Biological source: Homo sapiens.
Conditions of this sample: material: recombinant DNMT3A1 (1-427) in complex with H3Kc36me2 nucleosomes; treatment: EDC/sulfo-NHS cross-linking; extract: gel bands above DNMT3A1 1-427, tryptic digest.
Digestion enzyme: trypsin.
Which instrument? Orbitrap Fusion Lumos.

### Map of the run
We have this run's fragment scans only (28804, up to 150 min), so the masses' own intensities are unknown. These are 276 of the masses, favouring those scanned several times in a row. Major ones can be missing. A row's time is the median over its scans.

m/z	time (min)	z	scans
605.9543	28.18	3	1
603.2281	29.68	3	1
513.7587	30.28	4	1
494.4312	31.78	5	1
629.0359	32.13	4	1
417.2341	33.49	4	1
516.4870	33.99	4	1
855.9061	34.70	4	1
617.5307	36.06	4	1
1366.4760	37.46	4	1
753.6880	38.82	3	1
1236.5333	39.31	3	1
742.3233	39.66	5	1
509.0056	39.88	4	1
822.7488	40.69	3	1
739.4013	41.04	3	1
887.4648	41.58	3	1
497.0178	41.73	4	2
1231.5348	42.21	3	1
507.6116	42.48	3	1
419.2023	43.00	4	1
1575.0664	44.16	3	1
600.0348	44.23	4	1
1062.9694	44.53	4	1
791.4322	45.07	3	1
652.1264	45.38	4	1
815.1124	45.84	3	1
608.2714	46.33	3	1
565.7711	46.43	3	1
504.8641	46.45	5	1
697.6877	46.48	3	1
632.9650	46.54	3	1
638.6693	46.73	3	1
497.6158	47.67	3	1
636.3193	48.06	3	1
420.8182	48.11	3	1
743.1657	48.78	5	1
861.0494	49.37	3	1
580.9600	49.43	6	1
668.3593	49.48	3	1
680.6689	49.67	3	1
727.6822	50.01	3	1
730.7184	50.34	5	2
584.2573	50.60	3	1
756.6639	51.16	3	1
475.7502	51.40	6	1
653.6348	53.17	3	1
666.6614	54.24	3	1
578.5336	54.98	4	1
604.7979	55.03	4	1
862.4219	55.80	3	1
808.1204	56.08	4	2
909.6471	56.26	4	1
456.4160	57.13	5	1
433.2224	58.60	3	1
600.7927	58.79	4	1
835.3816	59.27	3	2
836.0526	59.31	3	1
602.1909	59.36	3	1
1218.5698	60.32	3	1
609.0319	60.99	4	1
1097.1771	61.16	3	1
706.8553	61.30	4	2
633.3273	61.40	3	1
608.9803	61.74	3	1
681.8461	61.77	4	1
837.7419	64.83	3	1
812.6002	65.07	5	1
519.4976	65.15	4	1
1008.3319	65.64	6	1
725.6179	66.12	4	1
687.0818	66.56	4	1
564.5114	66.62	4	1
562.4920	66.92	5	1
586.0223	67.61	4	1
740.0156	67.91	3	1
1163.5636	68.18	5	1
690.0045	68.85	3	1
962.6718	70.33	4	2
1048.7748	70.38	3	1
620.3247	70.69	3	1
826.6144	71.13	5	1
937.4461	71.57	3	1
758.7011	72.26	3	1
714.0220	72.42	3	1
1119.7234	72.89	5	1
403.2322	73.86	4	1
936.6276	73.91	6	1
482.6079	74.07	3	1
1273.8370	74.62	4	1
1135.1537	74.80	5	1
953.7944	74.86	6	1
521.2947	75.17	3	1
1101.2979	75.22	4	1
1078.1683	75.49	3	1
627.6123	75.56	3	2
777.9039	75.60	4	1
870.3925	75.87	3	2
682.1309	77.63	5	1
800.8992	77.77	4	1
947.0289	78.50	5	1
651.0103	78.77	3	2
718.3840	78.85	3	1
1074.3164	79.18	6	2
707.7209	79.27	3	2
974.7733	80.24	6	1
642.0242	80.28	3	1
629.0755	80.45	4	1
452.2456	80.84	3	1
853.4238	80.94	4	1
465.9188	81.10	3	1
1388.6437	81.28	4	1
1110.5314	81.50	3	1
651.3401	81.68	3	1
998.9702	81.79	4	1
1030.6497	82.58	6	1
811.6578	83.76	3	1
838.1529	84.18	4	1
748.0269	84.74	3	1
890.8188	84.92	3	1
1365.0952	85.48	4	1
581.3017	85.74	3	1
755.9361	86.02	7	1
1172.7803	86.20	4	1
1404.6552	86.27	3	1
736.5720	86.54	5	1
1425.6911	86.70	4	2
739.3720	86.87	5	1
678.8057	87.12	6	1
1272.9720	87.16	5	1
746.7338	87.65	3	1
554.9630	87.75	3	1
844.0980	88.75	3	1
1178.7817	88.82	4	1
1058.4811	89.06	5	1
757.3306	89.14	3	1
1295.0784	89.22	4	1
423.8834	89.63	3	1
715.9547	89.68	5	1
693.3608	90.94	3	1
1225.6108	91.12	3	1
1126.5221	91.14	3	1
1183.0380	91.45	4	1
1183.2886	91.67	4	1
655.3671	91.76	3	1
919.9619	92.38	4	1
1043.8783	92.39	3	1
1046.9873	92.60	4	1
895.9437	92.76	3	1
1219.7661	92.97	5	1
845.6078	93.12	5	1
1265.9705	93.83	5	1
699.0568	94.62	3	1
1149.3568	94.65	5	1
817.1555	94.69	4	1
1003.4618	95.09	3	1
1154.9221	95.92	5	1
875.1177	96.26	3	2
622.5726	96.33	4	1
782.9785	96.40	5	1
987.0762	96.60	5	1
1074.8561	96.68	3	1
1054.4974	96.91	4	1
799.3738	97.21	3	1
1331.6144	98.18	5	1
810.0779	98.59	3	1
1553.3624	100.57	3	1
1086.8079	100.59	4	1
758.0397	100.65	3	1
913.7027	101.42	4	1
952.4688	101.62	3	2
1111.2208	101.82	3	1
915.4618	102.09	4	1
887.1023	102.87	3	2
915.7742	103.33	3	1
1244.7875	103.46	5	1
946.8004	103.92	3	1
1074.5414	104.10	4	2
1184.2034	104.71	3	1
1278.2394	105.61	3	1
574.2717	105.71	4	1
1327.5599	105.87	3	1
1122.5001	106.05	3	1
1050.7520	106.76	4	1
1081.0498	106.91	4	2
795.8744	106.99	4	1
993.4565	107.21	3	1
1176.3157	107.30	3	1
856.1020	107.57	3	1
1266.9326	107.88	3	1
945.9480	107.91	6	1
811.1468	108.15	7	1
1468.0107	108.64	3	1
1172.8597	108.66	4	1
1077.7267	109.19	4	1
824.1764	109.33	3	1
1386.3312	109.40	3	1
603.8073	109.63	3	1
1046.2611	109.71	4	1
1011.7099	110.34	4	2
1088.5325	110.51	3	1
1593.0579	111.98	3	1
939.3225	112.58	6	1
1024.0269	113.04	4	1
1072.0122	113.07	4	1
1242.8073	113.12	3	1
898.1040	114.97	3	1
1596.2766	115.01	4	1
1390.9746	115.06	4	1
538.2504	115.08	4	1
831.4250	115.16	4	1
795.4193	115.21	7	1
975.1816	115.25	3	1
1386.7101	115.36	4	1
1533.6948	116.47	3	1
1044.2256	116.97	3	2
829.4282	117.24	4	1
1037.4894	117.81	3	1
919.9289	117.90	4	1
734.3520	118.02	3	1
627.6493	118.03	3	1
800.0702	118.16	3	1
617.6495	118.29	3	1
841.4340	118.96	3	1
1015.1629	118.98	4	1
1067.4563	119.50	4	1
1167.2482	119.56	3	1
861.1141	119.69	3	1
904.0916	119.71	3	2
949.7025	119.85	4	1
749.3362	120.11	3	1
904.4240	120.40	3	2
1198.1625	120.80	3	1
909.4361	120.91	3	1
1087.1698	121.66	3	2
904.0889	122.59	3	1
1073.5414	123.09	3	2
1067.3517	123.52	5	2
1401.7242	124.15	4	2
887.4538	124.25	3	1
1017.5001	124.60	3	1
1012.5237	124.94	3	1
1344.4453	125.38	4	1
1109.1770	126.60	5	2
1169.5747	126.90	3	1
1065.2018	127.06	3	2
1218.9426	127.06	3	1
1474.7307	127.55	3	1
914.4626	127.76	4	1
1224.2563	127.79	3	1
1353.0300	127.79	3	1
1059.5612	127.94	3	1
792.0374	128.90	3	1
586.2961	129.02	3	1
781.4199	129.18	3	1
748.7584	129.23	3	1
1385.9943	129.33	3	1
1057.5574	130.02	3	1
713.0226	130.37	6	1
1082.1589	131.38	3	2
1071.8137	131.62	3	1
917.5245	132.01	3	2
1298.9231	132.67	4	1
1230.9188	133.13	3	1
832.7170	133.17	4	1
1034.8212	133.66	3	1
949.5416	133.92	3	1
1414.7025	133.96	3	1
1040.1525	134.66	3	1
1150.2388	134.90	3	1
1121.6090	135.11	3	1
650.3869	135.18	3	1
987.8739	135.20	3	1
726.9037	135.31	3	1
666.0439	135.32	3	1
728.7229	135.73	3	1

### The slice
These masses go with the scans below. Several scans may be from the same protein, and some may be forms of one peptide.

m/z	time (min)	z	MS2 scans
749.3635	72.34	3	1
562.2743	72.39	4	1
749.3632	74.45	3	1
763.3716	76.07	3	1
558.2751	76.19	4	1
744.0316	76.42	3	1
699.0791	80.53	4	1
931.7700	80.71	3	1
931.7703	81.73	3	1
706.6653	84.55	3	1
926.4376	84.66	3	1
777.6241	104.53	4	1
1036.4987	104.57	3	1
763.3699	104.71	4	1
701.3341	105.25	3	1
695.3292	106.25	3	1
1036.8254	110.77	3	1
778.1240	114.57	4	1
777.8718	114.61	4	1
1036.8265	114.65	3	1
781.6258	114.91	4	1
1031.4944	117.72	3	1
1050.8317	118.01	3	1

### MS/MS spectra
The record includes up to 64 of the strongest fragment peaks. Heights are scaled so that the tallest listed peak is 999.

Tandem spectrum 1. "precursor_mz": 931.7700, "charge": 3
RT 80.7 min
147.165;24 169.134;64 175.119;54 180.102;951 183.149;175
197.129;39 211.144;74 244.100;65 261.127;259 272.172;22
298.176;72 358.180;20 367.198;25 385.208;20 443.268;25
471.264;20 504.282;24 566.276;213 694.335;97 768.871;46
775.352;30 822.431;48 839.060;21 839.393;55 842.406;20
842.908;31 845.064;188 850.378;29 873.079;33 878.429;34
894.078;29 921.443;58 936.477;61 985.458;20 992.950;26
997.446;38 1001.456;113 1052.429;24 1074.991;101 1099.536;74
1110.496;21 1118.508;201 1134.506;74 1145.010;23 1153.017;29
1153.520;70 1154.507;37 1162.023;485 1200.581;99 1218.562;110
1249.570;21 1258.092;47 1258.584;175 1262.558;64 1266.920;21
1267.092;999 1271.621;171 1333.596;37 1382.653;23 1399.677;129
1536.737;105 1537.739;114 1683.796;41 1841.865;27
Candidate: LM(ox)PLSSFC(cam)SAFHQATYNKQPMYR
Probability correct: 0.99
Could also be: none
Labelled peaks: y_21^2 at 1267.092 | y_19^2 at 1162.023 | b_2 at 261.127 | y_4 at 566.276 | y_18^2 at 1118.508 | y_21^3 at 845.064 | int. PL-CO at 183.149 | y_21-NH3^2 at 1258.584 | y_10 at 1271.621 | y_11 at 1399.677 | y_12 M+1 at 1537.739 | y_16^2 at 1001.456 | y_20^2 at 1218.562 | y_12 at 1536.737 | y_17^2 at 1074.991 | y_9 at 1200.581 | y_5 at 694.335 | y_8 at 1099.536 | int. PL at 211.144 | int. PLS at 298.176 | y_19-NH3^2 at 1153.520 | y_7 at 936.477 | y_15^2 at 921.443 | y_1 at 175.119 | y_6 at 822.431 | y_21-H2O^2 at 1258.092 | y_12^2 at 768.871 | y_13 at 1683.796 | b_2-CH4SO at 197.129 | y_13^2 M+1 at 842.908 | y_22^3 at 894.078 | y_19-H2O^2 at 1153.017 | y_15 at 1841.865 | y_16-NH3^2 at 992.950 | a_4 at 443.268 | y_11-NH3 at 1382.653 | b_10 at 1110.496 | int. PLSS at 385.208 | b_3 at 358.180 | y_13^2 at 842.406 | b_4 at 471.264

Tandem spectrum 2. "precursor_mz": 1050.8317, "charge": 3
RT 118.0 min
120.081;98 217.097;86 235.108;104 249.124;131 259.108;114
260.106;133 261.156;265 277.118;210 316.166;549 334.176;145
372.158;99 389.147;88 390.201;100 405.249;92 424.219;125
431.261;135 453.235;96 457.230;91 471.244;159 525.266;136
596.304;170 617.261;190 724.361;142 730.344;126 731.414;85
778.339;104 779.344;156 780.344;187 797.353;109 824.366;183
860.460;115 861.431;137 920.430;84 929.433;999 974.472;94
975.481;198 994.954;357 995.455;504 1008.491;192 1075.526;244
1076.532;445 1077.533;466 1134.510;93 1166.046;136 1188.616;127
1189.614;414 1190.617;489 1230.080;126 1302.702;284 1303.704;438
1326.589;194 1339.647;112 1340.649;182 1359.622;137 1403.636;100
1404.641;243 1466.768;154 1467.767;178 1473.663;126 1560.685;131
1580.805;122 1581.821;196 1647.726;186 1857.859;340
Candidate: FSVVC(cam)VEK(succ)LMPLSSFC(cam)SAFHQATYNK
Probability correct: 0.90
Could also be: none
Labelled peaks: y_16^2 at 929.433 | b_3-H2O at 316.166 | y_17^2 M+1 at 995.455 | y_17^2 at 994.954 | y_16 at 1857.859 | y_2 at 261.156 | y_11 at 1326.589 | y_8 at 1008.491 | int. C(cam)VEK(succ) at 617.261 | y_14 at 1647.726 | y_14^2 at 824.366 | y_5 at 596.304 | int. EK(succ)L at 471.244 | b_3 at 334.176 | y_6 at 724.361 | y_22^2 at 1359.622 | y_4 at 525.266 | y_13 at 1560.685 | y_12 at 1473.663 | y_20^2 at 1230.080 | y_3 at 424.219 | b_2 at 235.108 | immonium F at 120.081 | int. EK(succ)L-H2O at 453.235 | int. VEK(succ) at 457.230 | int. C(cam)VE at 389.147 | b_2-H2O at 217.097 | y_16-H2O^2 at 920.430

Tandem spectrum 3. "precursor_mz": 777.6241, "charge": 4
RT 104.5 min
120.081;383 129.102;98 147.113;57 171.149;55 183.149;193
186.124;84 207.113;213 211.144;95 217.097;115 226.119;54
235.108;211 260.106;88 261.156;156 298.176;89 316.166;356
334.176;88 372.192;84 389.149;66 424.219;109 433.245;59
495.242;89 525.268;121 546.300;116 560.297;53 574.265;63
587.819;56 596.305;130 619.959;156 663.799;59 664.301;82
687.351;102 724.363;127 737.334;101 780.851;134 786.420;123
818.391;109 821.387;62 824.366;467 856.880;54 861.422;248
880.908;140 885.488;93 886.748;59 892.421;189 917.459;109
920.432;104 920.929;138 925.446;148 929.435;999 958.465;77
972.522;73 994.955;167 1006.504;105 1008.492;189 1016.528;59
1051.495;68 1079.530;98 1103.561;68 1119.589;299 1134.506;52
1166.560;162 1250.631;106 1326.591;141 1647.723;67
Against scan 2, this peptide measures about 43.01 Da lighter. The peaks in common include scan 2's y_5, y_6, y_8, y_11, y_14, y_14^2, y_16^2 and y_17^2.
Candidate: FSVVC(cam)VEK(cam)LMPLSSFC(cam)SAFHQATYNK
Probability correct: 0.85
Could also be: none of these (0.15)
Labelled peaks: y_16^2 at 929.435 | y_14^2 at 824.366 | immonium F at 120.081 | b_3-H2O at 316.166 | b_9 at 1119.589 | y_7 at 861.422 | a_2 at 207.113 | b_2 at 235.108 | int. PL-CO at 183.149 | y_8 at 1008.492 | y_22^3 at 892.421 | y_17^2 at 994.955 | y_10 at 1166.560 | y_16^3 at 619.959 | y_2 at 261.156 | y_23^3 at 925.446 | y_11 at 1326.591 | y_15^2 at 880.908 | y_16-NH3^2 at 920.929 | y_13^2 at 780.851 | y_5 at 596.305 | y_6 at 724.363 | y_4 at 525.268 | b_2-H2O at 217.097 | y_3 at 424.219 | b_10 at 1250.631 | b_8 at 1006.504 | y_16-H2O^2 at 920.432 | y_12^2 at 737.334 | y_1-H2O at 129.102 | y_9 at 1079.530 | int. PL at 211.144 | int. PLS at 298.176 | b_8-NH3^2 at 495.242 | int. VC(cam) at 260.106 | b_3 at 334.176 | y_11^2 M+1 at 664.301 | y_24^3 at 958.465 | y_18^2 at 1051.495 | y_14 at 1647.723 | int. C(cam)VE at 389.149 | int. C(cam)VEK(cam) at 574.265 | b_7 at 821.387 | y_11^2 at 663.799 | b_4 at 433.245 | y_1 at 147.113 | b_9^2 at 560.297

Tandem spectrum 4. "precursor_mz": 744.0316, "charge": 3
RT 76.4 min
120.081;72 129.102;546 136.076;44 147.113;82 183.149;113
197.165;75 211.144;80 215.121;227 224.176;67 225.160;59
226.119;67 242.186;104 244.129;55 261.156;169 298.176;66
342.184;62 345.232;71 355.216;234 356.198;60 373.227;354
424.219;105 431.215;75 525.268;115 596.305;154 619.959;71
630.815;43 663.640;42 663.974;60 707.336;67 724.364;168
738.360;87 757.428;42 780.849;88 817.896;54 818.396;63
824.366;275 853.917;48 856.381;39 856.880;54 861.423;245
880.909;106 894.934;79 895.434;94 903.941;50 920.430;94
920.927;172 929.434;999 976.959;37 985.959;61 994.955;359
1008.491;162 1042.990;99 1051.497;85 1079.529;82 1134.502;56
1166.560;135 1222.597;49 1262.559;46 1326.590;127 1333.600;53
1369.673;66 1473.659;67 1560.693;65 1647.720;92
Relative to scan 3, the neutral mass is about 877.39 Da lighter. Recurring here: that scan's y_13^2, y_14, y_14^2, y_15^2, y_16^2, y_16^3, y_17^2 and y_18^2. Moved by the same mass: that scan's b_9 to 242.186 (b_2 here), b_10 to 373.227 (b_3 here).
Candidate: KLMPLSSFC(cam)SAFHQATYNK
Probability correct: 0.99
Could also be: none
Labelled peaks: y_16^2 at 929.434 | y_1-H2O at 129.102 | y_17^2 at 994.955 | b_3 at 373.227 | y_14^2 at 824.366 | y_7 at 861.423 | b_3-H2O at 355.216 | y_16-NH3^2 at 920.927 | y_2 at 261.156 | y_6 at 724.364 | y_8 at 1008.491 | y_5 at 596.305 | y_10 at 1166.560 | y_11 at 1326.590 | y_4 at 525.268 | int. PL-CO at 183.149 | y_15^2 at 880.909 | y_3 at 424.219 | b_2 at 242.186 | y_18-NH3^2 at 1042.990 | b_16-H2O^2 M+1 at 895.434 | y_16-H2O^2 at 920.430 | y_14 at 1647.720 | y_13^2 at 780.849 | prec-NH3^3 at 738.360 | y_18^2 at 1051.497 | y_9 at 1079.529 | y_1 at 147.113 | int. PL at 211.144 | b_16-H2O^2 at 894.934 | y_7^2 at 431.215 | immonium F at 120.081 | y_16^3 at 619.959 | a_3 at 345.232 | y_6-NH3 at 707.336 | b_2-H2O at 224.176 | y_12 at 1473.659 | int. PLS at 298.176 | b_12 at 1369.673 | y_13 at 1560.693 | b_14^2 M+1 at 818.396 | int. LMP at 342.184 | b_3-NH3 at 356.198 | y_17^3 M+1 at 663.974 | b_2-NH3 at 225.160 | y_2-NH3 at 244.129 | b_14^2 at 817.896 | b_16^2 at 903.941 | b_11 at 1222.597 | immonium Y at 136.076 | y_17^3 at 663.640 | b_7 at 757.428 | b_17-NH3^2 at 976.959

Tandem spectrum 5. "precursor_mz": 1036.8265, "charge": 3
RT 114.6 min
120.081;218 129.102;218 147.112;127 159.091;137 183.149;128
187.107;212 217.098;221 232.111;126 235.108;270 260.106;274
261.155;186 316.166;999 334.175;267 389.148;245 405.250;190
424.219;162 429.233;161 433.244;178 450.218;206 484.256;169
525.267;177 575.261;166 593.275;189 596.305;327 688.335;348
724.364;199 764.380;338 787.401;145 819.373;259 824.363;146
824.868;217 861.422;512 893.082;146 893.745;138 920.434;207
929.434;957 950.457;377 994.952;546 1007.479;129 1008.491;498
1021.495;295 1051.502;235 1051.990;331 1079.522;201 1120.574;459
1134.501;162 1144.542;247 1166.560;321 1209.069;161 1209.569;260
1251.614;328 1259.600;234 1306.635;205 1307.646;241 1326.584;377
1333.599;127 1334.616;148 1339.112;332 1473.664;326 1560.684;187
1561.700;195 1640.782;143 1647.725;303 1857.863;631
Compared with scan 3, the neutral mass is about 0.99 Da heavier. The peaks in common include scan 3's y_9, y_10, y_11, y_14, y_14^2, y_16^2, y_17^2 and y_18^2. Shifted by that mass: scan 3's b_8 to 1007.479, b_9 to 1120.574, b_10 to 1251.614.
Candidate: FSVVC(cam)VEK(cm)LMPLSSFC(cam)SAFHQATYNK
Probability correct: 0.75
Could also be: none of these (0.25)
Labelled peaks: b_3-H2O at 316.166 | y_16^2 at 929.434 | y_16 at 1857.863 | y_17^2 at 994.952 | y_7 at 861.422 | y_8 at 1008.491 | b_9 at 1120.574 | y_11 at 1326.584 | b_10 at 1251.614 | y_5 at 596.305 | y_12 at 1473.664 | y_10 at 1166.560 | y_14 at 1647.725 | int. VC(cam) at 260.106 | b_2 at 235.108 | b_3 at 334.175 | y_20^2 M+1 at 1209.569 | y_19^2 at 1144.542 | int. C(cam)VE at 389.148 | y_18^2 at 1051.502 | b_2-H2O at 217.098 | y_1-H2O at 129.102 | immonium F at 120.081 | y_14^2 M+1 at 824.868 | int. SV at 187.107 | y_16-H2O^2 at 920.434 | y_9 at 1079.522 | y_6 at 724.364 | y_13 M+1 at 1561.700 | a_4 at 405.250 | b_5 at 593.275 | y_13 at 1560.684 | y_2 at 261.155 | b_4 at 433.244 | y_4 at 525.267 | b_5-H2O at 575.261 | y_3 at 424.219 | y_20^2 at 1209.069 | int. EK(cm)L at 429.233 | b_23-NH3^2 at 1334.616 | y_14^2 at 824.363 | b_8 at 1007.479 | y_1 at 147.112 | int. VC(cam)-CO at 232.111

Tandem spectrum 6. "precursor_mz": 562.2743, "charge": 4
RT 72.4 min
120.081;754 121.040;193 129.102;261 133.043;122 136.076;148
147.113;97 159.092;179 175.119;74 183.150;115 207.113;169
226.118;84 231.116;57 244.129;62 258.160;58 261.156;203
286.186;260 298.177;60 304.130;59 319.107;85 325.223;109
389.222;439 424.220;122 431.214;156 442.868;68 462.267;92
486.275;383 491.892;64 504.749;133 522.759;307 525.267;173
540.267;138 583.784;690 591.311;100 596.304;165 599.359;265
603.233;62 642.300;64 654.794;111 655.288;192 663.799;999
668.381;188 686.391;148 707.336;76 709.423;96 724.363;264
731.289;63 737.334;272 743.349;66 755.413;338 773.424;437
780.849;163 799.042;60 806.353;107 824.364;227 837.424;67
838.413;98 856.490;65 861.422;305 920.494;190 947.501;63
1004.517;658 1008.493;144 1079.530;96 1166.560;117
Compared with scan 4, this peptide measures about 16.00 Da heavier. The peaks in common include scan 4's y_6, y_7, y_7^2, y_8, y_9, y_10, y_13^2 and y_14^2. Shifted by that mass: that scan's b_3 to 389.222, b_7 to 773.424.
Candidate: KLM(ox)PLSSFC(cam)SAFHQATYNK
Probability correct: 0.99
Could also be: none
Labelled peaks: y_11^2 at 663.799 | immonium F at 120.081 | y_10^2 at 583.784 | b_3 at 389.222 | b_7 at 773.424 | b_4 at 486.275 | b_7-H2O at 755.413 | y_7 at 861.422 | y_12^2 at 737.334 | b_5 at 599.359 | y_6 at 724.363 | y_1-H2O at 129.102 | y_14^2 at 824.364 | y_2 at 261.156 | y_11-NH3^2 at 655.288 | b_8 at 920.494 | b_6-H2O at 668.381 | y_4 at 525.267 | y_5 at 596.304 | y_13^2 at 780.849 | y_7^2 at 431.214 | b_6 at 686.391 | immonium Y at 136.076 | y_8 at 1008.493 | y_9^2 at 540.267 | y_8^2 at 504.749 | immonium C(cam) at 133.043 | y_3 at 424.220 | y_10 at 1166.560 | y_11-H2O^2 at 654.794 | b_3-CH4SO at 325.223 | y_1 at 147.113 | y_9 at 1079.530 | b_7-CH4SO at 709.423 | int. C(cam)SA at 319.107 | y_6-NH3 at 707.336 | y_11^3 at 442.868 | b_8-CH4SO at 856.490 | y_12^3 at 491.892 | y_2-NH3 at 244.129 | int. PLS at 298.177

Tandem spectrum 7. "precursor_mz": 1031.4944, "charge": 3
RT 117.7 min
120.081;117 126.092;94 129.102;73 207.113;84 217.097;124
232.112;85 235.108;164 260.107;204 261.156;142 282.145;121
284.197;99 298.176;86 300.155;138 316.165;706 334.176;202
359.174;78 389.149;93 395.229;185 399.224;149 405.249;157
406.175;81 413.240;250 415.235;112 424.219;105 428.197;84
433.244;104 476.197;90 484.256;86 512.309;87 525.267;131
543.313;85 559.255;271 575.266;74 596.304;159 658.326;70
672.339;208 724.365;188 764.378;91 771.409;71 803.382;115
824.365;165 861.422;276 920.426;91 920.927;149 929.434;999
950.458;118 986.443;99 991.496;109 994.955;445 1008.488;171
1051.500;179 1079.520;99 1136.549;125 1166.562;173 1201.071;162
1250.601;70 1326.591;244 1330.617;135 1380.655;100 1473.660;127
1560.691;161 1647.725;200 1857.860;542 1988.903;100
Against scan 3, the neutral mass is about 15.01 Da lighter. The peaks in common include scan 3's y_9, y_10, y_11, y_14, y_14^2, y_16^2, y_17^2 and y_18^2. Moved by the same mass: scan 3's b_8 to 991.496.
Candidate: FSVVC(cam)VEK(ac)LMPLSSFC(cam)SAFHQATYNK
Probability correct: 0.90
Could also be: none
Labelled peaks: y_16^2 at 929.434 | b_3-H2O at 316.165 | y_16 at 1857.860 | y_17^2 at 994.955 | y_7 at 861.422 | int. C(cam)VEK(ac) at 559.255 | int. EK(ac)L at 413.240 | y_11 at 1326.591 | int. VC(cam) at 260.107 | b_3 at 334.176 | y_14 at 1647.725 | y_6 at 724.365 | int. EK(ac)L-H2O at 395.229 | y_18^2 at 1051.500 | y_10 at 1166.562 | y_8 at 1008.488 | y_14^2 at 824.365 | b_2 at 235.108 | y_20^2 at 1201.071 | y_13 at 1560.691 | y_5 at 596.304 | a_4 at 405.249 | int. VEK(ac) at 399.224 | y_16-NH3^2 at 920.927 | y_2 at 261.156 | int. EK(ac) at 300.155 | y_22^2 at 1330.617 | y_4 at 525.267 | y_12 at 1473.660 | y_19^2 at 1136.549 | b_2-H2O at 217.097 | int. EK(ac)-H2O at 282.145 | immonium F at 120.081 | b_7-H2O at 803.382 | b_4-H2O at 415.235 | b_8 at 991.496 | y_3 at 424.219 | b_4 at 433.244 | y_17 at 1988.903 | y_9 at 1079.520 | y_17-NH3^2 at 986.443 | int. K(ac)L at 284.197 | immonium K(ac)-NH3 at 126.092 | int. C(cam)VE at 389.149 | y_16-H2O^2 at 920.426 | int. VEK(ac)L at 512.309 | int. PLS at 298.176 | int. VC(cam)-CO at 232.112 | a_2 at 207.113 | int. VVC(cam) at 359.174 | b_5-H2O at 575.266 | y_1-H2O at 129.102 | y_21^2 at 1250.601 | b_11-NH3^2 at 658.326

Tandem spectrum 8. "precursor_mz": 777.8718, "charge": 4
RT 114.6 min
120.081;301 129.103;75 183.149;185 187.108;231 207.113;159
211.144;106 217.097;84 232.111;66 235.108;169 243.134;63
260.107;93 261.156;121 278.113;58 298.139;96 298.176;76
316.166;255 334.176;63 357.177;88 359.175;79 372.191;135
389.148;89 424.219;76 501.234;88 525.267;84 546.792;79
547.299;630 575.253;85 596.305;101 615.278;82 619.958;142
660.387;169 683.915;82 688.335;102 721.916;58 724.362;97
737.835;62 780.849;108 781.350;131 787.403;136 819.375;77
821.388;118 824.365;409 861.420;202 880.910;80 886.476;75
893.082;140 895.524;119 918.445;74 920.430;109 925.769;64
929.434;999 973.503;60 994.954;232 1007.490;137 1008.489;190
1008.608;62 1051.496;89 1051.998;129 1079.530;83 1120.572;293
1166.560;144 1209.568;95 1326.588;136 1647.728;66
Relative to scan 3, the neutral mass is about 0.99 Da heavier. Shared peaks include scan 3's y_13^2, y_14, y_14^2, y_15^2, y_16^2, y_16^3, y_17^2 and y_18^2. Moved by the same mass, divided by the ion's charge: that scan's b_8 to 1007.490, b_9 to 1120.572, y_23^3 to 925.769.
Candidate: FSVVC(cam)VEK(cm)LMPLSSFC(cam)SAFHQATYNK
Probability correct: 0.75
Could also be: none of these (0.25)
Labelled peaks: y_16^2 at 929.434 | y_14^2 at 824.365 | immonium F at 120.081 | b_9 at 1120.572 | b_3-H2O at 316.166 | y_17^2 at 994.954 | int. SV at 187.108 | y_7 at 861.420 | y_8 at 1008.489 | int. PL-CO at 183.149 | b_2 at 235.108 | a_2 at 207.113 | y_10 at 1166.560 | y_16^3 at 619.958 | b_8 at 1007.490 | y_11 at 1326.588 | y_13^2 M+1 at 781.350 | y_18^2 M+1 at 1051.998 | y_2 at 261.156 | b_7 at 821.388 | y_16-H2O^2 at 920.430 | y_13^2 at 780.849 | int. PL at 211.144 | y_5 at 596.305 | y_6 at 724.362 | int. VC(cam) at 260.107 | y_18^2 at 1051.496 | int. C(cam)VE at 389.148 | int. C(cam)VEK(cm) at 575.253 | y_4 at 525.267 | b_2-H2O at 217.097 | y_9 at 1079.530 | y_15^2 at 880.910 | int. VVC(cam) at 359.175 | y_3 at 424.219 | int. PLS at 298.176 | y_1-H2O at 129.103 | y_14 at 1647.728 | int. VC(cam)-CO at 232.111 | y_23^3 at 925.769 | b_3 at 334.176 | int. YN at 278.113

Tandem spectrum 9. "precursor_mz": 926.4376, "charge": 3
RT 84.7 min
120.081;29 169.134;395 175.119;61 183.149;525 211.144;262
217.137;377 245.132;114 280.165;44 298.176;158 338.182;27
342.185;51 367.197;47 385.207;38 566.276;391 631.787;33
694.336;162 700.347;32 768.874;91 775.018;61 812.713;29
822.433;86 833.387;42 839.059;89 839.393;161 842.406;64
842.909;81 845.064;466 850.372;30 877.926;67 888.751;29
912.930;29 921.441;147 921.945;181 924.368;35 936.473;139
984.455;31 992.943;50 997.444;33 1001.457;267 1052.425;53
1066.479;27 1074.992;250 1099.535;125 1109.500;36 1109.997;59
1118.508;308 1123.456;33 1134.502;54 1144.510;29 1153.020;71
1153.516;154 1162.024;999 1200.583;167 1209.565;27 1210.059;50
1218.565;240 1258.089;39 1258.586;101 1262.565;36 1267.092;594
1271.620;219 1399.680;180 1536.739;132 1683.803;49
Compared with scan 1, the neutral mass is about 16.00 Da lighter. The peaks in common include scan 1's y_15^2, y_16^2, y_17^2, y_18^2, y_19^2, y_20^2, y_21^2 and y_21^3. Moved by the same mass: scan 1's b_2 to 245.132, b_3 to 342.185.
Candidate: LMPLSSFC(cam)SAFHQATYNKQPMYR
Probability correct: 0.99
Could also be: none
Labelled peaks: y_19^2 at 1162.024 | y_21^2 at 1267.092 | int. PL-CO at 183.149 | y_21^3 at 845.064 | y_4 at 566.276 | a_2 at 217.137 | y_18^2 at 1118.508 | y_16^2 at 1001.457 | int. PL at 211.144 | y_17^2 at 1074.992 | y_20^2 at 1218.565 | y_10 at 1271.620 | y_15^2 M+1 at 921.945 | y_11 at 1399.680 | y_9 at 1200.583 | y_5 at 694.336 | int. PLS at 298.176 | y_19-NH3^2 at 1153.516 | y_15^2 at 921.441 | y_7 at 936.473 | y_12 at 1536.739 | y_8 at 1099.535 | b_2 at 245.132 | y_21-NH3^2 at 1258.586 | y_12^2 at 768.874 | y_6 at 822.433 | y_13^2 M+1 at 842.909 | y_19-H2O^2 at 1153.020 | y_14^2 at 877.926 | y_13^2 at 842.406 | y_1 at 175.119 | y_18-NH3^2 at 1109.997 | b_3 at 342.185 | y_20-NH3^2 at 1210.059 | y_16-NH3^2 at 992.943 | y_13 at 1683.803 | int. PLS-H2O at 280.165 | y_21-H2O^2 at 1258.089 | int. PLSS at 385.207 | y_18-H2O^2 at 1109.500 | y_11^2 at 700.347 | y_20^3 at 812.713 | immonium F at 120.081 | y_15-NH3^2 at 912.930 | y_17-NH3^2 at 1066.479 | y_20-H2O^2 at 1209.565 | y_2 at 338.182

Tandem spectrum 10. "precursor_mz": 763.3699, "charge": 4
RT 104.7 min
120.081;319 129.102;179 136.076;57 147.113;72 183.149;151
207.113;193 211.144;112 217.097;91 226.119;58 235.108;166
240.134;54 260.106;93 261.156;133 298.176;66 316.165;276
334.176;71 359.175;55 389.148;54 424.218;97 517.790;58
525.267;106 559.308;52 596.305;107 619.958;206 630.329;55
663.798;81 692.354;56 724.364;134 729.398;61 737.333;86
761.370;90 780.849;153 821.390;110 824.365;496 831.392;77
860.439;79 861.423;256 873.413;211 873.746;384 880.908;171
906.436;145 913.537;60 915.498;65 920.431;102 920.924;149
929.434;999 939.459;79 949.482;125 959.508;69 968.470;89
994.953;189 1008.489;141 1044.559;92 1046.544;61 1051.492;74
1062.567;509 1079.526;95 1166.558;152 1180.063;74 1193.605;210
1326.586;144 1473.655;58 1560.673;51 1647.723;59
Compared with scan 3, this peptide measures about 57.02 Da lighter. The peaks in common include that scan's y_13^2, y_14, y_14^2, y_15^2, y_16^2, y_16^3, y_17^2 and y_18^2. Shifted by that mass, divided by the ion's charge: that scan's b_8 to 949.482, b_9 to 1062.567, b_10 to 1193.605, y_22^3 to 873.413, y_23^3 to 906.436.
Candidate: FSVVC(cam)VEKLMPLSSFC(cam)SAFHQATYNK
Probability correct: 0.99
Could also be: none
Labelled peaks: y_16^2 at 929.434 | b_9 at 1062.567 | y_14^2 at 824.365 | y_22^3 M+1 at 873.746 | immonium F at 120.081 | b_3-H2O at 316.165 | y_7 at 861.423 | y_22^3 at 873.413 | b_10 at 1193.605 | y_16^3 at 619.958 | a_2 at 207.113 | y_17^2 at 994.953 | y_1-H2O at 129.102 | y_15^2 at 880.908 | b_2 at 235.108 | y_13^2 at 780.849 | y_10 at 1166.558 | int. PL-CO at 183.149 | y_16-NH3^2 at 920.924 | y_23^3 at 906.436 | y_11 at 1326.586 | y_8 at 1008.489 | y_6 at 724.364 | y_2 at 261.156 | b_8 at 949.482 | int. PL at 211.144 | b_7 at 821.390 | y_5 at 596.305 | y_4 at 525.267 | y_16-H2O^2 at 920.431 | y_3 at 424.218 | y_9 at 1079.526 | int. VC(cam) at 260.106 | b_9-H2O at 1044.559 | b_2-H2O at 217.097 | y_25^3 at 968.470 | y_12^2 at 737.333 | y_11^2 at 663.798 | y_24^3 at 939.459 | y_18^2 at 1051.492 | y_20^2 at 1180.063 | y_1 at 147.113 | b_3 at 334.176 | int. PLS at 298.176 | y_14 at 1647.723 | y_12 at 1473.655 | immonium Y at 136.076 | int. VVC(cam) at 359.175 | int. C(cam)VE at 389.148

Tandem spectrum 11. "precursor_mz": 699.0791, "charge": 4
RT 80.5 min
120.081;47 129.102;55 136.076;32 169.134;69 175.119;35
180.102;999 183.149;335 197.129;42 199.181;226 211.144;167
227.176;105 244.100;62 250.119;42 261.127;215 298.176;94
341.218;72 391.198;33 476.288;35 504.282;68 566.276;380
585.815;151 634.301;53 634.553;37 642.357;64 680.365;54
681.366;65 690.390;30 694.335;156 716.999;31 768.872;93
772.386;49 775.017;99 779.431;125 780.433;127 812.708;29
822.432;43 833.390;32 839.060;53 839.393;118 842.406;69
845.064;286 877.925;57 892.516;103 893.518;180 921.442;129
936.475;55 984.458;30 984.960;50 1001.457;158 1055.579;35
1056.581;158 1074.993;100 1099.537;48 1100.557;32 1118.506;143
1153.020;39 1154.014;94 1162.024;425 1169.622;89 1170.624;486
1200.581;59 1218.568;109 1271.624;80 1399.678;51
Same neutral mass as scan 1, in a different charge state and at about the same time. Shared peaks include scan 1's y_13^2, y_15^2, y_16^2, y_17^2, y_18^2, y_19^2, y_20^2 and y_21^3.
Candidate: LM(ox)PLSSFC(cam)SAFHQATYNKQPMYR
Probability correct: 0.99
Could also be: none
Labelled peaks: y_19^2 at 1162.024 | y_4 at 566.276 | y_21^3 at 845.064 | b_2 at 261.127 | y_16^2 at 1001.457 | y_5 at 694.335 | y_18^2 at 1118.506 | y_15^2 at 921.442 | y_20^2 at 1218.568 | y_17^2 at 1074.993 | y_19^3 at 775.017 | int. PLS at 298.176 | y_12^2 at 768.872 | y_10 at 1271.624 | y_13^2 at 842.406 | y_9 at 1200.581 | y_14^2 at 877.925 | y_7 at 936.475 | y_11 at 1399.678 | y_8 at 1099.537 | immonium F at 120.081 | y_6 at 822.432 | b_2-CH4SO at 197.129 | y_19-H2O^2 at 1153.020 | y_1 at 175.119 | immonium Y at 136.076 | y_17^3 at 716.999 | y_20^3 at 812.708

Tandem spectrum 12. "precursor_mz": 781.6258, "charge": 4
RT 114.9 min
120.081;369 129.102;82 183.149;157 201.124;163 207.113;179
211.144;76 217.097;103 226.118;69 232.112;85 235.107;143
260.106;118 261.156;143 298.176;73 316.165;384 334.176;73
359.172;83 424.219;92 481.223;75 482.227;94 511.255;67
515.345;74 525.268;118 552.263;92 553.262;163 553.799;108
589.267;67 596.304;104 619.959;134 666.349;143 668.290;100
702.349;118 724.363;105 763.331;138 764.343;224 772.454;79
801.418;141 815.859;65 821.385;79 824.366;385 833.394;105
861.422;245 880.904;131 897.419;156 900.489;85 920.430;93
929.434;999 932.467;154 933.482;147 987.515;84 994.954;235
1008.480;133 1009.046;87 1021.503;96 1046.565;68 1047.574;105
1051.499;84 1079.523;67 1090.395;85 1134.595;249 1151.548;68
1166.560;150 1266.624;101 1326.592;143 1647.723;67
Against scan 3, the neutral mass is about 16.01 Da heavier. Shared peaks include scan 3's y_9, y_10, y_11, y_14, y_14^2, y_15^2, y_16^2 and y_16^3. Moved by the same mass: scan 3's b_10 to 1266.624.
Candidate: FSVVC(cam)VEK(cam)LM(ox)PLSSFC(cam)SAFHQATYNK
Probability correct: 0.70
Could also be: none of these (0.30)
Labelled peaks: y_16^2 at 929.434 | y_14^2 at 824.366 | b_3-H2O at 316.165 | immonium F at 120.081 | y_7 at 861.422 | a_2 at 207.113 | int. LS at 201.124 | int. PL-CO at 183.149 | y_10 at 1166.560 | y_11 at 1326.592 | b_2 at 235.107 | y_2 at 261.156 | y_16^3 at 619.959 | y_15^2 at 880.904 | y_4 at 525.268 | int. VC(cam) at 260.106 | y_6 at 724.363 | y_5 at 596.304 | b_2-H2O at 217.097 | b_10 at 1266.624 | y_16-H2O^2 at 920.430 | y_3 at 424.219 | int. VC(cam)-CO at 232.112 | int. VVC(cam) at 359.172 | y_1-H2O at 129.102 | b_7 at 821.385 | int. PL at 211.144 | b_3 at 334.176 | int. PLS at 298.176 | y_14 at 1647.723 | y_9 at 1079.523 | y_14-NH3^2 at 815.859

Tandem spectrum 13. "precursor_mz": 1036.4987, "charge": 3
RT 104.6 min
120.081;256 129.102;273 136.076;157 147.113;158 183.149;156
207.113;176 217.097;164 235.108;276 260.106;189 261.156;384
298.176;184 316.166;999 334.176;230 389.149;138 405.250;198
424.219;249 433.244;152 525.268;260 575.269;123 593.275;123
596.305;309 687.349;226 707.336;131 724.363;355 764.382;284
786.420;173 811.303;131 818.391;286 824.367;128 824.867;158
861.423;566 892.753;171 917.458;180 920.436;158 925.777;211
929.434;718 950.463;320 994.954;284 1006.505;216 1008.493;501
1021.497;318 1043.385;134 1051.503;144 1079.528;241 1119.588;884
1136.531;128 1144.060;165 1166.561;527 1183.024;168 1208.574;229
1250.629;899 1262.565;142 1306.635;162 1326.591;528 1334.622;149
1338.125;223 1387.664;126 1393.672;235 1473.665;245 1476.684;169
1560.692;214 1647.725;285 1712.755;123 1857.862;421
The same neutral mass as scan 3, in a different charge state and at about the same time. Recurring here: scan 3's y_9, y_10, y_11, y_14, y_14^2, y_16^2, y_17^2 and y_18^2.
Candidate: FSVVC(cam)VEK(cam)LMPLSSFC(cam)SAFHQATYNK
Probability correct: 0.85
Could also be: FSVVC(cam)VE(cam)KLMPLSSFC(cam)SAFHQATYNK (0.05)
Labelled peaks (top candidate): b_3-H2O at 316.166 | b_10 at 1250.629 | b_9 at 1119.588 | y_16^2 at 929.434 | y_7 at 861.423 | y_11 at 1326.591 | y_10 at 1166.561 | y_8 at 1008.493 | y_16 at 1857.862 | y_2 at 261.156 | y_6 at 724.363 | y_5 at 596.305 | y_14 at 1647.725 | y_17^2 at 994.954 | b_2 at 235.108 | y_1-H2O at 129.102 | y_4 at 525.268 | immonium F at 120.081 | y_3 at 424.219 | y_12 at 1473.665 | y_9 at 1079.528 | b_3 at 334.176 | y_20^2 at 1208.574 | y_22^2 at 1338.125 | b_8 at 1006.505 | y_13 at 1560.692 | a_4 at 405.250 | int. VC(cam) at 260.106 | int. PLS at 298.176 | a_2 at 207.113 | y_19^2 at 1144.060 | b_2-H2O at 217.097 | y_16-H2O^2 at 920.436 | y_1 at 147.113 | y_14^2 M+1 at 824.867 | immonium Y at 136.076 | b_4 at 433.244 | y_18^2 at 1051.503 | int. C(cam)VE at 389.149 | y_6-NH3 at 707.336 | y_14^2 at 824.367 | y_23^2 at 1387.664 | b_5 at 593.275 | b_5-H2O at 575.269

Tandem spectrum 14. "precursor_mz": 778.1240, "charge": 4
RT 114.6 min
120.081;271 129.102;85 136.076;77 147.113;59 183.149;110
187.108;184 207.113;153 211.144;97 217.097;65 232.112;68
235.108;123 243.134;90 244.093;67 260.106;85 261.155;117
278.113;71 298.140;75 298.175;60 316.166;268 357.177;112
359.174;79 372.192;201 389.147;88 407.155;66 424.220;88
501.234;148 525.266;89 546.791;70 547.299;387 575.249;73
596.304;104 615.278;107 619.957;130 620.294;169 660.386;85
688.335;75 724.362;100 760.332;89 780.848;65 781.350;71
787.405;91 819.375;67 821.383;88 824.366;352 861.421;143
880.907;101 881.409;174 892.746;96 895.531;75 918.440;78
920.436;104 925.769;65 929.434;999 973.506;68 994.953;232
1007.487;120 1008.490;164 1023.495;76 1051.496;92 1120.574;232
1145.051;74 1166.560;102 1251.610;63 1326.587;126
Candidate: FSVVC(cam)VEK(ac)LM(ox)PLSSFC(cam)SAFHQATYNK as its M+1 isotope
Probability correct: 0.99
Could also be: none
Labelled peaks: y_16^2 at 929.434 | y_14^2 at 824.366 | immonium F at 120.081 | b_3-H2O at 316.166 | int. SV at 187.108 | y_15^2 M+1 at 881.409 | y_16^3 M+1 at 620.294 | y_8 at 1008.490 | a_2 at 207.113 | y_7 at 861.421 | y_16^3 at 619.957 | y_11 at 1326.587 | b_2 at 235.108 | y_2 at 261.155 | int. PL-CO at 183.149 | y_16-H2O^2 at 920.436 | y_5 at 596.304 | y_10 at 1166.560 | y_15^2 at 880.907 | y_6 at 724.362 | int. PL at 211.144 | y_22^3 at 892.746 | y_4 at 525.266 | b_7 at 821.383 | y_3 at 424.220 | int. C(cam)VE at 389.147 | y_1-H2O at 129.102 | int. VC(cam) at 260.106 | int. VVC(cam) at 359.174 | immonium Y at 136.076 | int. YN at 278.113 | y_13^2 M+1 at 781.350 | int. VC(cam)-CO at 232.112 | b_2-H2O at 217.097 | y_23^3 at 925.769 | y_13^2 at 780.848 | b_10 at 1251.610 | int. PLS at 298.175 | y_1 at 147.113

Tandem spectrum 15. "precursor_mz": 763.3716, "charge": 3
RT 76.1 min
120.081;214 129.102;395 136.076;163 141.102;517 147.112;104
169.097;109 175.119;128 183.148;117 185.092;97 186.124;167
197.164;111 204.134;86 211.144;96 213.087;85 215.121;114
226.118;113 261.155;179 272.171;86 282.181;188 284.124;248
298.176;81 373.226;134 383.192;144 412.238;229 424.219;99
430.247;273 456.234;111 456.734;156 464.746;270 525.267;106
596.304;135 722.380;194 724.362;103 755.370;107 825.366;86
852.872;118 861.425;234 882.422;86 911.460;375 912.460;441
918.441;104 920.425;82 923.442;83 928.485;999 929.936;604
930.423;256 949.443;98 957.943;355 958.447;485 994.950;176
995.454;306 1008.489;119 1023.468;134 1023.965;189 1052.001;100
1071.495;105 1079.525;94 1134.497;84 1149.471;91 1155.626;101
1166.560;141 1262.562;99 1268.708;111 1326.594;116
Relative to scan 6, the neutral mass is about 42.02 Da heavier. Recurring here: scan 6's y_3, y_4, y_5, y_6, y_7, y_8, y_9 and y_10.
Candidate: K(ac)LM(ox)PLSSFC(cam)SAFHQATYNK
Probability correct: 0.80
Could also be: (ac)-KLM(ox)PLSSFC(cam)SAFHQATYNK (0.05); none of these (0.15)
Labelled peaks (top candidate): y_1-H2O at 129.102 | y_7 at 861.425 | immonium F at 120.081 | y_2 at 261.155 | immonium Y at 136.076 | y_10 at 1166.560 | y_5 at 596.304 | y_8 at 1008.489 | y_11 at 1326.594 | y_4 at 525.267 | b_18^2 at 1071.495 | y_1 at 147.112 | y_6 at 724.362 | y_3 at 424.219 | y_9 at 1079.525 | b_15^2 at 882.422 | y_16-H2O^2 at 920.425

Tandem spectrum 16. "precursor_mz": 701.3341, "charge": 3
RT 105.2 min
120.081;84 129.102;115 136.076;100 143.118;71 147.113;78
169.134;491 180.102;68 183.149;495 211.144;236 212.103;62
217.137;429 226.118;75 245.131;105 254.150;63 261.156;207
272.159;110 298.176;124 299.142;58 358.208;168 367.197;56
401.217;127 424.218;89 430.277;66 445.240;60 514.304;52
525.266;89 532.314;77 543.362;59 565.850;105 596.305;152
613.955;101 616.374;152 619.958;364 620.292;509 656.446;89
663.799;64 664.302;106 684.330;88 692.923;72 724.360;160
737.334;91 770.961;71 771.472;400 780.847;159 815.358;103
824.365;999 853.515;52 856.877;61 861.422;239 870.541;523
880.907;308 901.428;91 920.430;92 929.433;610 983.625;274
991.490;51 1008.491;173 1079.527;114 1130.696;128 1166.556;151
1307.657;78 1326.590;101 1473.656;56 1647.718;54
Against scan 4, this peptide measures about 128.09 Da lighter. Recurring here: scan 4's y_11, y_12, y_13^2, y_14, y_14^2, y_15^2, y_16^2 and y_16^3. Moved by the same mass: that scan's b_3 to 245.131 (b_2 here).
Candidate: LMPLSSFC(cam)SAFHQATYNK
Probability correct: 0.99
Could also be: none
Labelled peaks: y_14^2 at 824.365 | y_16^2 at 929.433 | y_16^3 M+1 at 620.292 | int. PL-CO at 183.149 | a_2 at 217.137 | y_16^3 at 619.958 | y_15^2 at 880.907 | y_7 at 861.422 | int. PL at 211.144 | y_2 at 261.156 | y_8 at 1008.491 | y_6 at 724.360 | y_13^2 at 780.847 | y_5 at 596.305 | y_10 at 1166.556 | int. PLS at 298.176 | y_1-H2O at 129.102 | y_9 at 1079.527 | b_2 at 245.131 | y_14-H2O^2 at 815.358 | y_11 at 1326.590 | immonium Y at 136.076 | y_16-H2O^2 at 920.430 | y_12^2 at 737.334 | y_4 at 525.266 | y_3 at 424.218 | immonium F at 120.081 | y_1 at 147.113 | y_11^2 at 663.799 | y_12 at 1473.656 | y_14 at 1647.718

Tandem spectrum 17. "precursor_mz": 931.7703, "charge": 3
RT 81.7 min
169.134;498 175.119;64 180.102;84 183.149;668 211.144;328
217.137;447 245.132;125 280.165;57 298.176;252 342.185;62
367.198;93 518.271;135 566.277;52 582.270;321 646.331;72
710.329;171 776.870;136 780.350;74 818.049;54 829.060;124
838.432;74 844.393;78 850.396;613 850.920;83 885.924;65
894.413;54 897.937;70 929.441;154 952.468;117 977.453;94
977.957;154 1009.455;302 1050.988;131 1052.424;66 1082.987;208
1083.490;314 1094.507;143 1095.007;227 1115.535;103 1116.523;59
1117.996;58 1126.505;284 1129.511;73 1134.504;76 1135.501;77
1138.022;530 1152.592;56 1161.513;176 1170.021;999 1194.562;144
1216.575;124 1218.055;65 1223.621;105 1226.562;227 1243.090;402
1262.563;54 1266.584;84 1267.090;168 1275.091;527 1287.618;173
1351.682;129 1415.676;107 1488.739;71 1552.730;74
Compared with scan 9, this peptide measures about 16.00 Da heavier. Recurring here: that scan's b_2, b_3 and y_1. Moved by the same mass: that scan's y_4 to 582.270, y_5 to 710.329, y_6 to 838.432, y_7 to 952.468, y_8 to 1115.535.
Candidate: LMPLSSFC(cam)SAFHQATYNKQPM(ox)YR
Probability correct: 0.99
Could also be: none
Labelled peaks: y_19^2 at 1170.021 | int. PL-CO at 183.149 | y_21^3 at 850.396 | y_19-CH4SO^2 at 1138.022 | y_21^2 at 1275.091 | a_2 at 217.137 | y_21-CH4SO^2 at 1243.090 | int. PL at 211.144 | y_4 at 582.270 | y_17^2 M+1 at 1083.490 | y_16^2 at 1009.455 | y_18^2 at 1126.505 | int. PLS at 298.176 | y_20^2 at 1226.562 | y_17^2 at 1082.987 | y_19-NH3^2 at 1161.513 | y_10 at 1287.618 | y_5 at 710.329 | y_21-NH3^2 M+1 at 1267.090 | y_16-CH4SO^2 M+1 at 977.957 | y_15^2 at 929.441 | y_20-CH4SO^2 at 1194.562 | b_10 at 1094.507 | y_12^2 at 776.870 | y_4-CH4SO at 518.271 | y_17-CH4SO^2 at 1050.988 | y_11-CH4SO at 1351.682 | b_2 at 245.132 | y_9 at 1216.575 | y_7 at 952.468 | y_11 at 1415.676 | y_10-CH4SO at 1223.621 | y_8 at 1115.535 | y_16-CH4SO^2 at 977.453 | y_21-NH3^2 at 1266.584 | y_6 at 838.432 | y_12 at 1552.730 | y_5-CH4SO at 646.331 | y_12-CH4SO at 1488.739 | y_20-NH3^2 at 1218.055 | y_14^2 at 885.924 | y_1 at 175.119 | b_3 at 342.185 | y_18-NH3^2 at 1117.996 | int. PLS-H2O at 280.165 | y_20^3 at 818.049

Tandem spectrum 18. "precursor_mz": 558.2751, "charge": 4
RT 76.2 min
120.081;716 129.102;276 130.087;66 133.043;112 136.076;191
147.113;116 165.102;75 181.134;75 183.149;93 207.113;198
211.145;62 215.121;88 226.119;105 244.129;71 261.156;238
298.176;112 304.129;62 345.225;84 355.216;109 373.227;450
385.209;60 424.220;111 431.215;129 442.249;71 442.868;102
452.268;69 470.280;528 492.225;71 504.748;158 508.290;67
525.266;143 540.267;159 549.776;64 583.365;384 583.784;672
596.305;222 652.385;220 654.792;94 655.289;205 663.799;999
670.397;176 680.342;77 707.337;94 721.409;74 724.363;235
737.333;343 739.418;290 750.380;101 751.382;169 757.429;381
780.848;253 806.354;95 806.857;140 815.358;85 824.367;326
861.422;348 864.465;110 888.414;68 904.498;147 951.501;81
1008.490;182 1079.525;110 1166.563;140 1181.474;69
The same neutral mass as scan 4, in a different charge state and at about the same time. The peaks in common include scan 4's y_6, y_7, y_7^2, y_8, y_9, y_10, y_13^2 and y_14^2.
Candidate: KLMPLSSFC(cam)SAFHQATYNK
Probability correct: 0.99
Could also be: none
Labelled peaks: y_11^2 at 663.799 | immonium F at 120.081 | y_10^2 at 583.784 | b_4 at 470.280 | b_3 at 373.227 | b_5 at 583.365 | b_7 at 757.429 | y_7 at 861.422 | y_12^2 at 737.333 | y_14^2 at 824.367 | b_7-H2O at 739.418 | y_1-H2O at 129.102 | y_13^2 at 780.848 | y_2 at 261.156 | y_6 at 724.363 | y_5 at 596.305 | b_6-H2O at 652.385 | y_11-NH3^2 at 655.289 | immonium Y at 136.076 | y_8 at 1008.490 | b_6 at 670.397 | y_9^2 at 540.267 | y_8^2 at 504.748 | b_8 at 904.498 | y_4 at 525.266 | y_10 at 1166.563 | y_7^2 at 431.215 | y_1 at 147.113 | immonium C(cam) at 133.043 | int. PLS at 298.176 | y_3 at 424.220 | y_9 at 1079.525 | b_3-H2O at 355.216 | y_11^3 at 442.868 | y_11-H2O^2 at 654.792 | y_6-NH3 at 707.337 | int. PL-CO at 183.149 | y_14-H2O^2 at 815.358 | y_2-NH3 at 244.129 | b_4-H2O at 452.268 | y_1-NH3 at 130.087 | int. PL at 211.145 | int. PLSS at 385.209

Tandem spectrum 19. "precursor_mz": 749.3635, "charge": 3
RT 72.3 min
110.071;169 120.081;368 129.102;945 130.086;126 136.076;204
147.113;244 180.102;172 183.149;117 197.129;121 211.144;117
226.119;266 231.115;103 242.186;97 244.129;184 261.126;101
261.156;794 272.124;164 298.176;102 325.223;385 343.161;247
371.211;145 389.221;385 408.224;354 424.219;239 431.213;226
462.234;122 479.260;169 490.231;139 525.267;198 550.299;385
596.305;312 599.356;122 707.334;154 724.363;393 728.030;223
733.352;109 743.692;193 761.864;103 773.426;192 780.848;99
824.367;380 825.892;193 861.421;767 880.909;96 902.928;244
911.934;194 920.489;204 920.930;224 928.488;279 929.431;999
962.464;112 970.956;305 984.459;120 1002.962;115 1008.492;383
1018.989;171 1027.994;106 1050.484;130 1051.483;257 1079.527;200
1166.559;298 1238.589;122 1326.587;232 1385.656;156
The same neutral mass as scan 6, at another charge and at about the same time. The peaks in common include that scan's y_6, y_7, y_7^2, y_8, y_9, y_10, y_13^2 and y_14^2.
Candidate: KLM(ox)PLSSFC(cam)SAFHQATYNK
Probability correct: 0.99
Could also be: none
Labelled peaks: y_16^2 at 929.431 | y_1-H2O at 129.102 | y_2 at 261.156 | y_7 at 861.421 | y_6 at 724.363 | b_3-CH4SO at 325.223 | b_3 at 389.221 | y_8 at 1008.492 | y_14^2 at 824.367 | immonium F at 120.081 | y_5 at 596.305 | y_10 at 1166.559 | b_16-H2O^2 at 902.928 | y_1 at 147.113 | y_3 at 424.219 | y_11 at 1326.587 | y_7^2 at 431.213 | prec-CH4SO^3 at 728.030 | immonium Y at 136.076 | b_8 at 920.489 | y_9 at 1079.527 | y_4 at 525.267 | b_16^2 at 911.934 | prec-NH3^3 at 743.692 | b_14^2 at 825.892 | b_7 at 773.426 | y_2-NH3 at 244.129 | immonium H at 110.071 | b_12 at 1385.656 | y_6-NH3 at 707.334 | b_3-H2O at 371.211 | b_18^2 at 1050.484 | y_1-NH3 at 130.086 | b_11 at 1238.589 | b_5 at 599.356 | b_17-H2O^2 at 984.459 | int. PL-CO at 183.149 | int. PL at 211.144 | b_13^2 at 761.864 | int. PLS at 298.176 | int. LM(ox) at 261.126 | y_13^2 at 780.848 | b_2 at 242.186 | y_15^2 at 880.909

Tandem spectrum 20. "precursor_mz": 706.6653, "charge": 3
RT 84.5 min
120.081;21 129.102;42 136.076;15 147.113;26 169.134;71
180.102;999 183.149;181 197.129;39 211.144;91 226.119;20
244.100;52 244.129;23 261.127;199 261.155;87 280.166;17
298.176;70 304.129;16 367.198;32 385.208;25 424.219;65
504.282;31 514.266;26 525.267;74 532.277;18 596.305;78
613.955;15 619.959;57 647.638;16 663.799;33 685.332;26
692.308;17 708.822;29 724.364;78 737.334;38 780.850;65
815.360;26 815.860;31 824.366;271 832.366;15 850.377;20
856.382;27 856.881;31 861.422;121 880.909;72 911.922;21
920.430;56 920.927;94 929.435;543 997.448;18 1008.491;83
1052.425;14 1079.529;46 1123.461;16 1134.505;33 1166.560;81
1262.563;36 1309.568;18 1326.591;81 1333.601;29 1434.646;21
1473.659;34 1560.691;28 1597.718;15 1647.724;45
Compared with scan 16, this peptide measures about 15.99 Da heavier. Recurring here: that scan's y_11^2, y_12, y_12^2, y_13^2, y_14, y_14^2, y_15^2 and y_16^3. Shifted by that mass: that scan's b_2 to 261.127.
Candidate: LM(ox)PLSSFC(cam)SAFHQATYNK
Probability correct: 0.99
Could also be: none
Labelled peaks: y_14^2 at 824.366 | b_2 at 261.127 | int. PL-CO at 183.149 | y_7 at 861.422 | y_16-NH3^2 at 920.927 | int. PL at 211.144 | y_2 at 261.155 | y_8 at 1008.491 | y_10 at 1166.560 | y_11 at 1326.591 | y_5 at 596.305 | y_6 at 724.364 | y_4 at 525.267 | y_15^2 at 880.909 | int. PLS at 298.176 | y_3 at 424.219 | y_13^2 at 780.850 | y_16^3 at 619.959 | y_9 at 1079.529 | y_14 at 1647.724 | y_1-H2O at 129.102 | b_2-CH4SO at 197.129 | y_12^2 at 737.334 | y_12 at 1473.659 | y_11^2 at 663.799 | y_14-NH3^2 at 815.860 | y_13 at 1560.691 | y_14-H2O^2 at 815.360 | y_1 at 147.113 | prec-CH4SO^3 at 685.332 | int. PLSS at 385.208 | y_2-NH3 at 244.129 | immonium F at 120.081 | y_11-NH3 at 1309.568 | int. PLSSF at 532.277 | int. PLSSFC(cam) at 692.308 | int. PLS-H2O at 280.166 | immonium Y at 136.076

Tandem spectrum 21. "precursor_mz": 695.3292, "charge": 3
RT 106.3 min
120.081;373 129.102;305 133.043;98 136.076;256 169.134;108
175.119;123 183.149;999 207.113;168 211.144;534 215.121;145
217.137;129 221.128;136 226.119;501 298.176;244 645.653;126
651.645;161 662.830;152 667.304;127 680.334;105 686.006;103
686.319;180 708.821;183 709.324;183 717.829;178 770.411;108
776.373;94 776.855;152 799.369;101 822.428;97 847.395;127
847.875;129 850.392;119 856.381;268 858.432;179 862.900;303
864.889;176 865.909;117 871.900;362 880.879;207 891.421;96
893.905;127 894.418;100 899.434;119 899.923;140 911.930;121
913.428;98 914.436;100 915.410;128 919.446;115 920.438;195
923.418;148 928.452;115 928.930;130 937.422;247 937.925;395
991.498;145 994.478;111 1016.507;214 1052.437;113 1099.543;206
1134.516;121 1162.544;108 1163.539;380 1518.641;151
Candidate: unassigned

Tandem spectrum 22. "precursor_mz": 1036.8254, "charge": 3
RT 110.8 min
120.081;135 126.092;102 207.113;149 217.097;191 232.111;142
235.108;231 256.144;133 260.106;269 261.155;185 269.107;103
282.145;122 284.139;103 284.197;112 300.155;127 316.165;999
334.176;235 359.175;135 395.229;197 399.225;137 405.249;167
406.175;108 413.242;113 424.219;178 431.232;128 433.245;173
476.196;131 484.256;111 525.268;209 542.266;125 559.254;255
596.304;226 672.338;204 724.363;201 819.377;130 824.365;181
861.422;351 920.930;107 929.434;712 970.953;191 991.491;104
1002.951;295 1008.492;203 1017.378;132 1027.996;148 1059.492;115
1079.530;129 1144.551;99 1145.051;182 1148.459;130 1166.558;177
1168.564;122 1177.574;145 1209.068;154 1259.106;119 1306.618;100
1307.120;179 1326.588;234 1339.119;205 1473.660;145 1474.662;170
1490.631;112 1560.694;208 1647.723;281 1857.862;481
Compared with scan 7, the neutral mass is about 15.99 Da heavier. Shared peaks include that scan's y_10, y_11, y_12, y_13, y_14, y_14^2, y_16 and y_16^2. Shifted by that mass, divided by the ion's charge: that scan's y_17^2 to 1002.951, y_18^2 to 1059.492, y_19^2 to 1144.551, y_20^2 to 1209.068.
Candidate: FSVVC(cam)VEK(ac)LM(ox)PLSSFC(cam)SAFHQATYNK
Probability correct: 0.90
Could also be: none
Labelled peaks: b_3-H2O at 316.165 | y_16^2 at 929.434 | y_16 at 1857.862 | y_7 at 861.422 | y_17^2 at 1002.951 | y_14 at 1647.723 | int. VC(cam) at 260.106 | int. C(cam)VEK(ac) at 559.254 | b_3 at 334.176 | y_11 at 1326.588 | b_2 at 235.108 | y_5 at 596.304 | y_4 at 525.268 | y_13 at 1560.694 | y_8 at 1008.492 | y_6 at 724.363 | int. EK(ac)L-H2O at 395.229 | b_2-H2O at 217.097 | y_17-CH4SO^2 at 970.953 | y_2 at 261.155 | y_19^2 M+1 at 1145.051 | y_14^2 at 824.365 | y_3 at 424.219 | y_10 at 1166.558 | b_4 at 433.245 | y_12 M+1 at 1474.662 | a_4 at 405.249 | y_20^2 at 1209.068 | a_2 at 207.113 | y_12 at 1473.660 | int. VC(cam)-CO at 232.111 | int. VEK(ac) at 399.225 | immonium F at 120.081 | int. VVC(cam) at 359.175 | y_9 at 1079.530 | int. K(ac)LM(ox) at 431.232 | int. EK(ac) at 300.155 | int. EK(ac)-H2O at 282.145 | y_18^2 at 1059.492 | int. EK(ac)L at 413.242 | int. K(ac)L at 284.197 | b_8 at 991.491 | immonium K(ac)-NH3 at 126.092 | y_19^2 at 1144.551

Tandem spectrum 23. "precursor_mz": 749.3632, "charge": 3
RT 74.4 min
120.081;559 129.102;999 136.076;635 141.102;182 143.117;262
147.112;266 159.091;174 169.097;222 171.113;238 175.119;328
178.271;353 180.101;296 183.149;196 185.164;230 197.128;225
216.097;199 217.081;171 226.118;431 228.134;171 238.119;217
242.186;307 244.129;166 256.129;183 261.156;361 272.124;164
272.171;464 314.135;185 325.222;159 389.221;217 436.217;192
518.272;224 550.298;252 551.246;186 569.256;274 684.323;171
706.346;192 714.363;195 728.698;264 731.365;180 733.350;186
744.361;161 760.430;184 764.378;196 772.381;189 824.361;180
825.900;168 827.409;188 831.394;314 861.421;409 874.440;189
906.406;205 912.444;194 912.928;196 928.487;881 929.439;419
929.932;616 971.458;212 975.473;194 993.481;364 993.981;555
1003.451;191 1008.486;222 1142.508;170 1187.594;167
Same neutral mass as scan 6, at another charge, but 2 min later. Shared peaks include that scan's b_3, y_1, y_2, y_7, y_8 and y_14^2.
Candidate: KLM(ox)PLSSFC(cam)SAFHQATYNK
Probability correct: 0.90
Could also be: none
Labelled peaks: y_1-H2O at 129.102 | immonium Y at 136.076 | immonium F at 120.081 | y_16^2 at 929.439 | y_7 at 861.421 | y_2 at 261.156 | b_2 at 242.186 | y_1 at 147.112 | y_8 at 1008.486 | b_3 at 389.221 | y_6-H2O at 706.346 | y_14^2 at 824.361 | b_12-H2O^2 at 684.323 | b_14^2 at 825.900 | y_2-NH3 at 244.129 | b_3-CH4SO at 325.222

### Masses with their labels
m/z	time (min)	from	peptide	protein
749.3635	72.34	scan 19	KLM(ox)PLSSFC(cam)SAFHQATYNK	DNMT3A
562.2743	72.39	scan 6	KLM(ox)PLSSFC(cam)SAFHQATYNK	DNMT3A
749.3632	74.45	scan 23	KLM(ox)PLSSFC(cam)SAFHQATYNK	DNMT3A
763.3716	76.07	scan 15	K(ac)LM(ox)PLSSFC(cam)SAFHQATYNK (site uncertain)	DNMT3A
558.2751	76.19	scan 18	KLMPLSSFC(cam)SAFHQATYNK	DNMT3A
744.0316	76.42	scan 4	KLMPLSSFC(cam)SAFHQATYNK	DNMT3A
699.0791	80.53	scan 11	LM(ox)PLSSFC(cam)SAFHQATYNKQPMYR	DNMT3A
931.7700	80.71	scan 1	LM(ox)PLSSFC(cam)SAFHQATYNKQPMYR	DNMT3A
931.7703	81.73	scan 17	LMPLSSFC(cam)SAFHQATYNKQPM(ox)YR	DNMT3A
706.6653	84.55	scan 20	LM(ox)PLSSFC(cam)SAFHQATYNK	DNMT3A
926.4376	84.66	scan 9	LMPLSSFC(cam)SAFHQATYNKQPMYR	DNMT3A
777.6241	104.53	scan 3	FSVVC(cam)VEK(cam)LMPLSSFC(cam)SAFHQATYNK	DNMT3A
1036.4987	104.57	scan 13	FSVVC(cam)VEK(cam)LMPLSSFC(cam)SAFHQATYNK (site uncertain)	DNMT3A
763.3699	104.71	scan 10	FSVVC(cam)VEKLMPLSSFC(cam)SAFHQATYNK	DNMT3A
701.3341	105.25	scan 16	LMPLSSFC(cam)SAFHQATYNK	DNMT3A
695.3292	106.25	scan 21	no label	-
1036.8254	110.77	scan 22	FSVVC(cam)VEK(ac)LM(ox)PLSSFC(cam)SAFHQATYNK	DNMT3A
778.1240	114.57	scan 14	FSVVC(cam)VEK(ac)LM(ox)PLSSFC(cam)SAFHQATYNK as its M+1 isotope	DNMT3A
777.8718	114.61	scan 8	FSVVC(cam)VEK(cm)LMPLSSFC(cam)SAFHQATYNK (uncertain)	DNMT3A, if the peptide is right
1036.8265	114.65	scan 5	FSVVC(cam)VEK(cm)LMPLSSFC(cam)SAFHQATYNK (uncertain)	DNMT3A, if the peptide is right
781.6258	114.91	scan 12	FSVVC(cam)VEK(cam)LM(ox)PLSSFC(cam)SAFHQATYNK (uncertain)	DNMT3A, if the peptide is right
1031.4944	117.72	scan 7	FSVVC(cam)VEK(ac)LMPLSSFC(cam)SAFHQATYNK	DNMT3A
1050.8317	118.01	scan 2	FSVVC(cam)VEK(succ)LMPLSSFC(cam)SAFHQATYNK	DNMT3A

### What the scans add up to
- Scans 1, 2, 3, 4, 6, 7, 9, 10, 11, 13, 14, 15, 16, 17, 18, 19, 20, 22 and 23: 4 peptides of DNA (cytosine-5)-methyltransferase 3A (DNMT3A, Q9Y6K1). These scans cover residues 336-366 of its 912 residues. Scans 5, 8 and 12 may belong here too.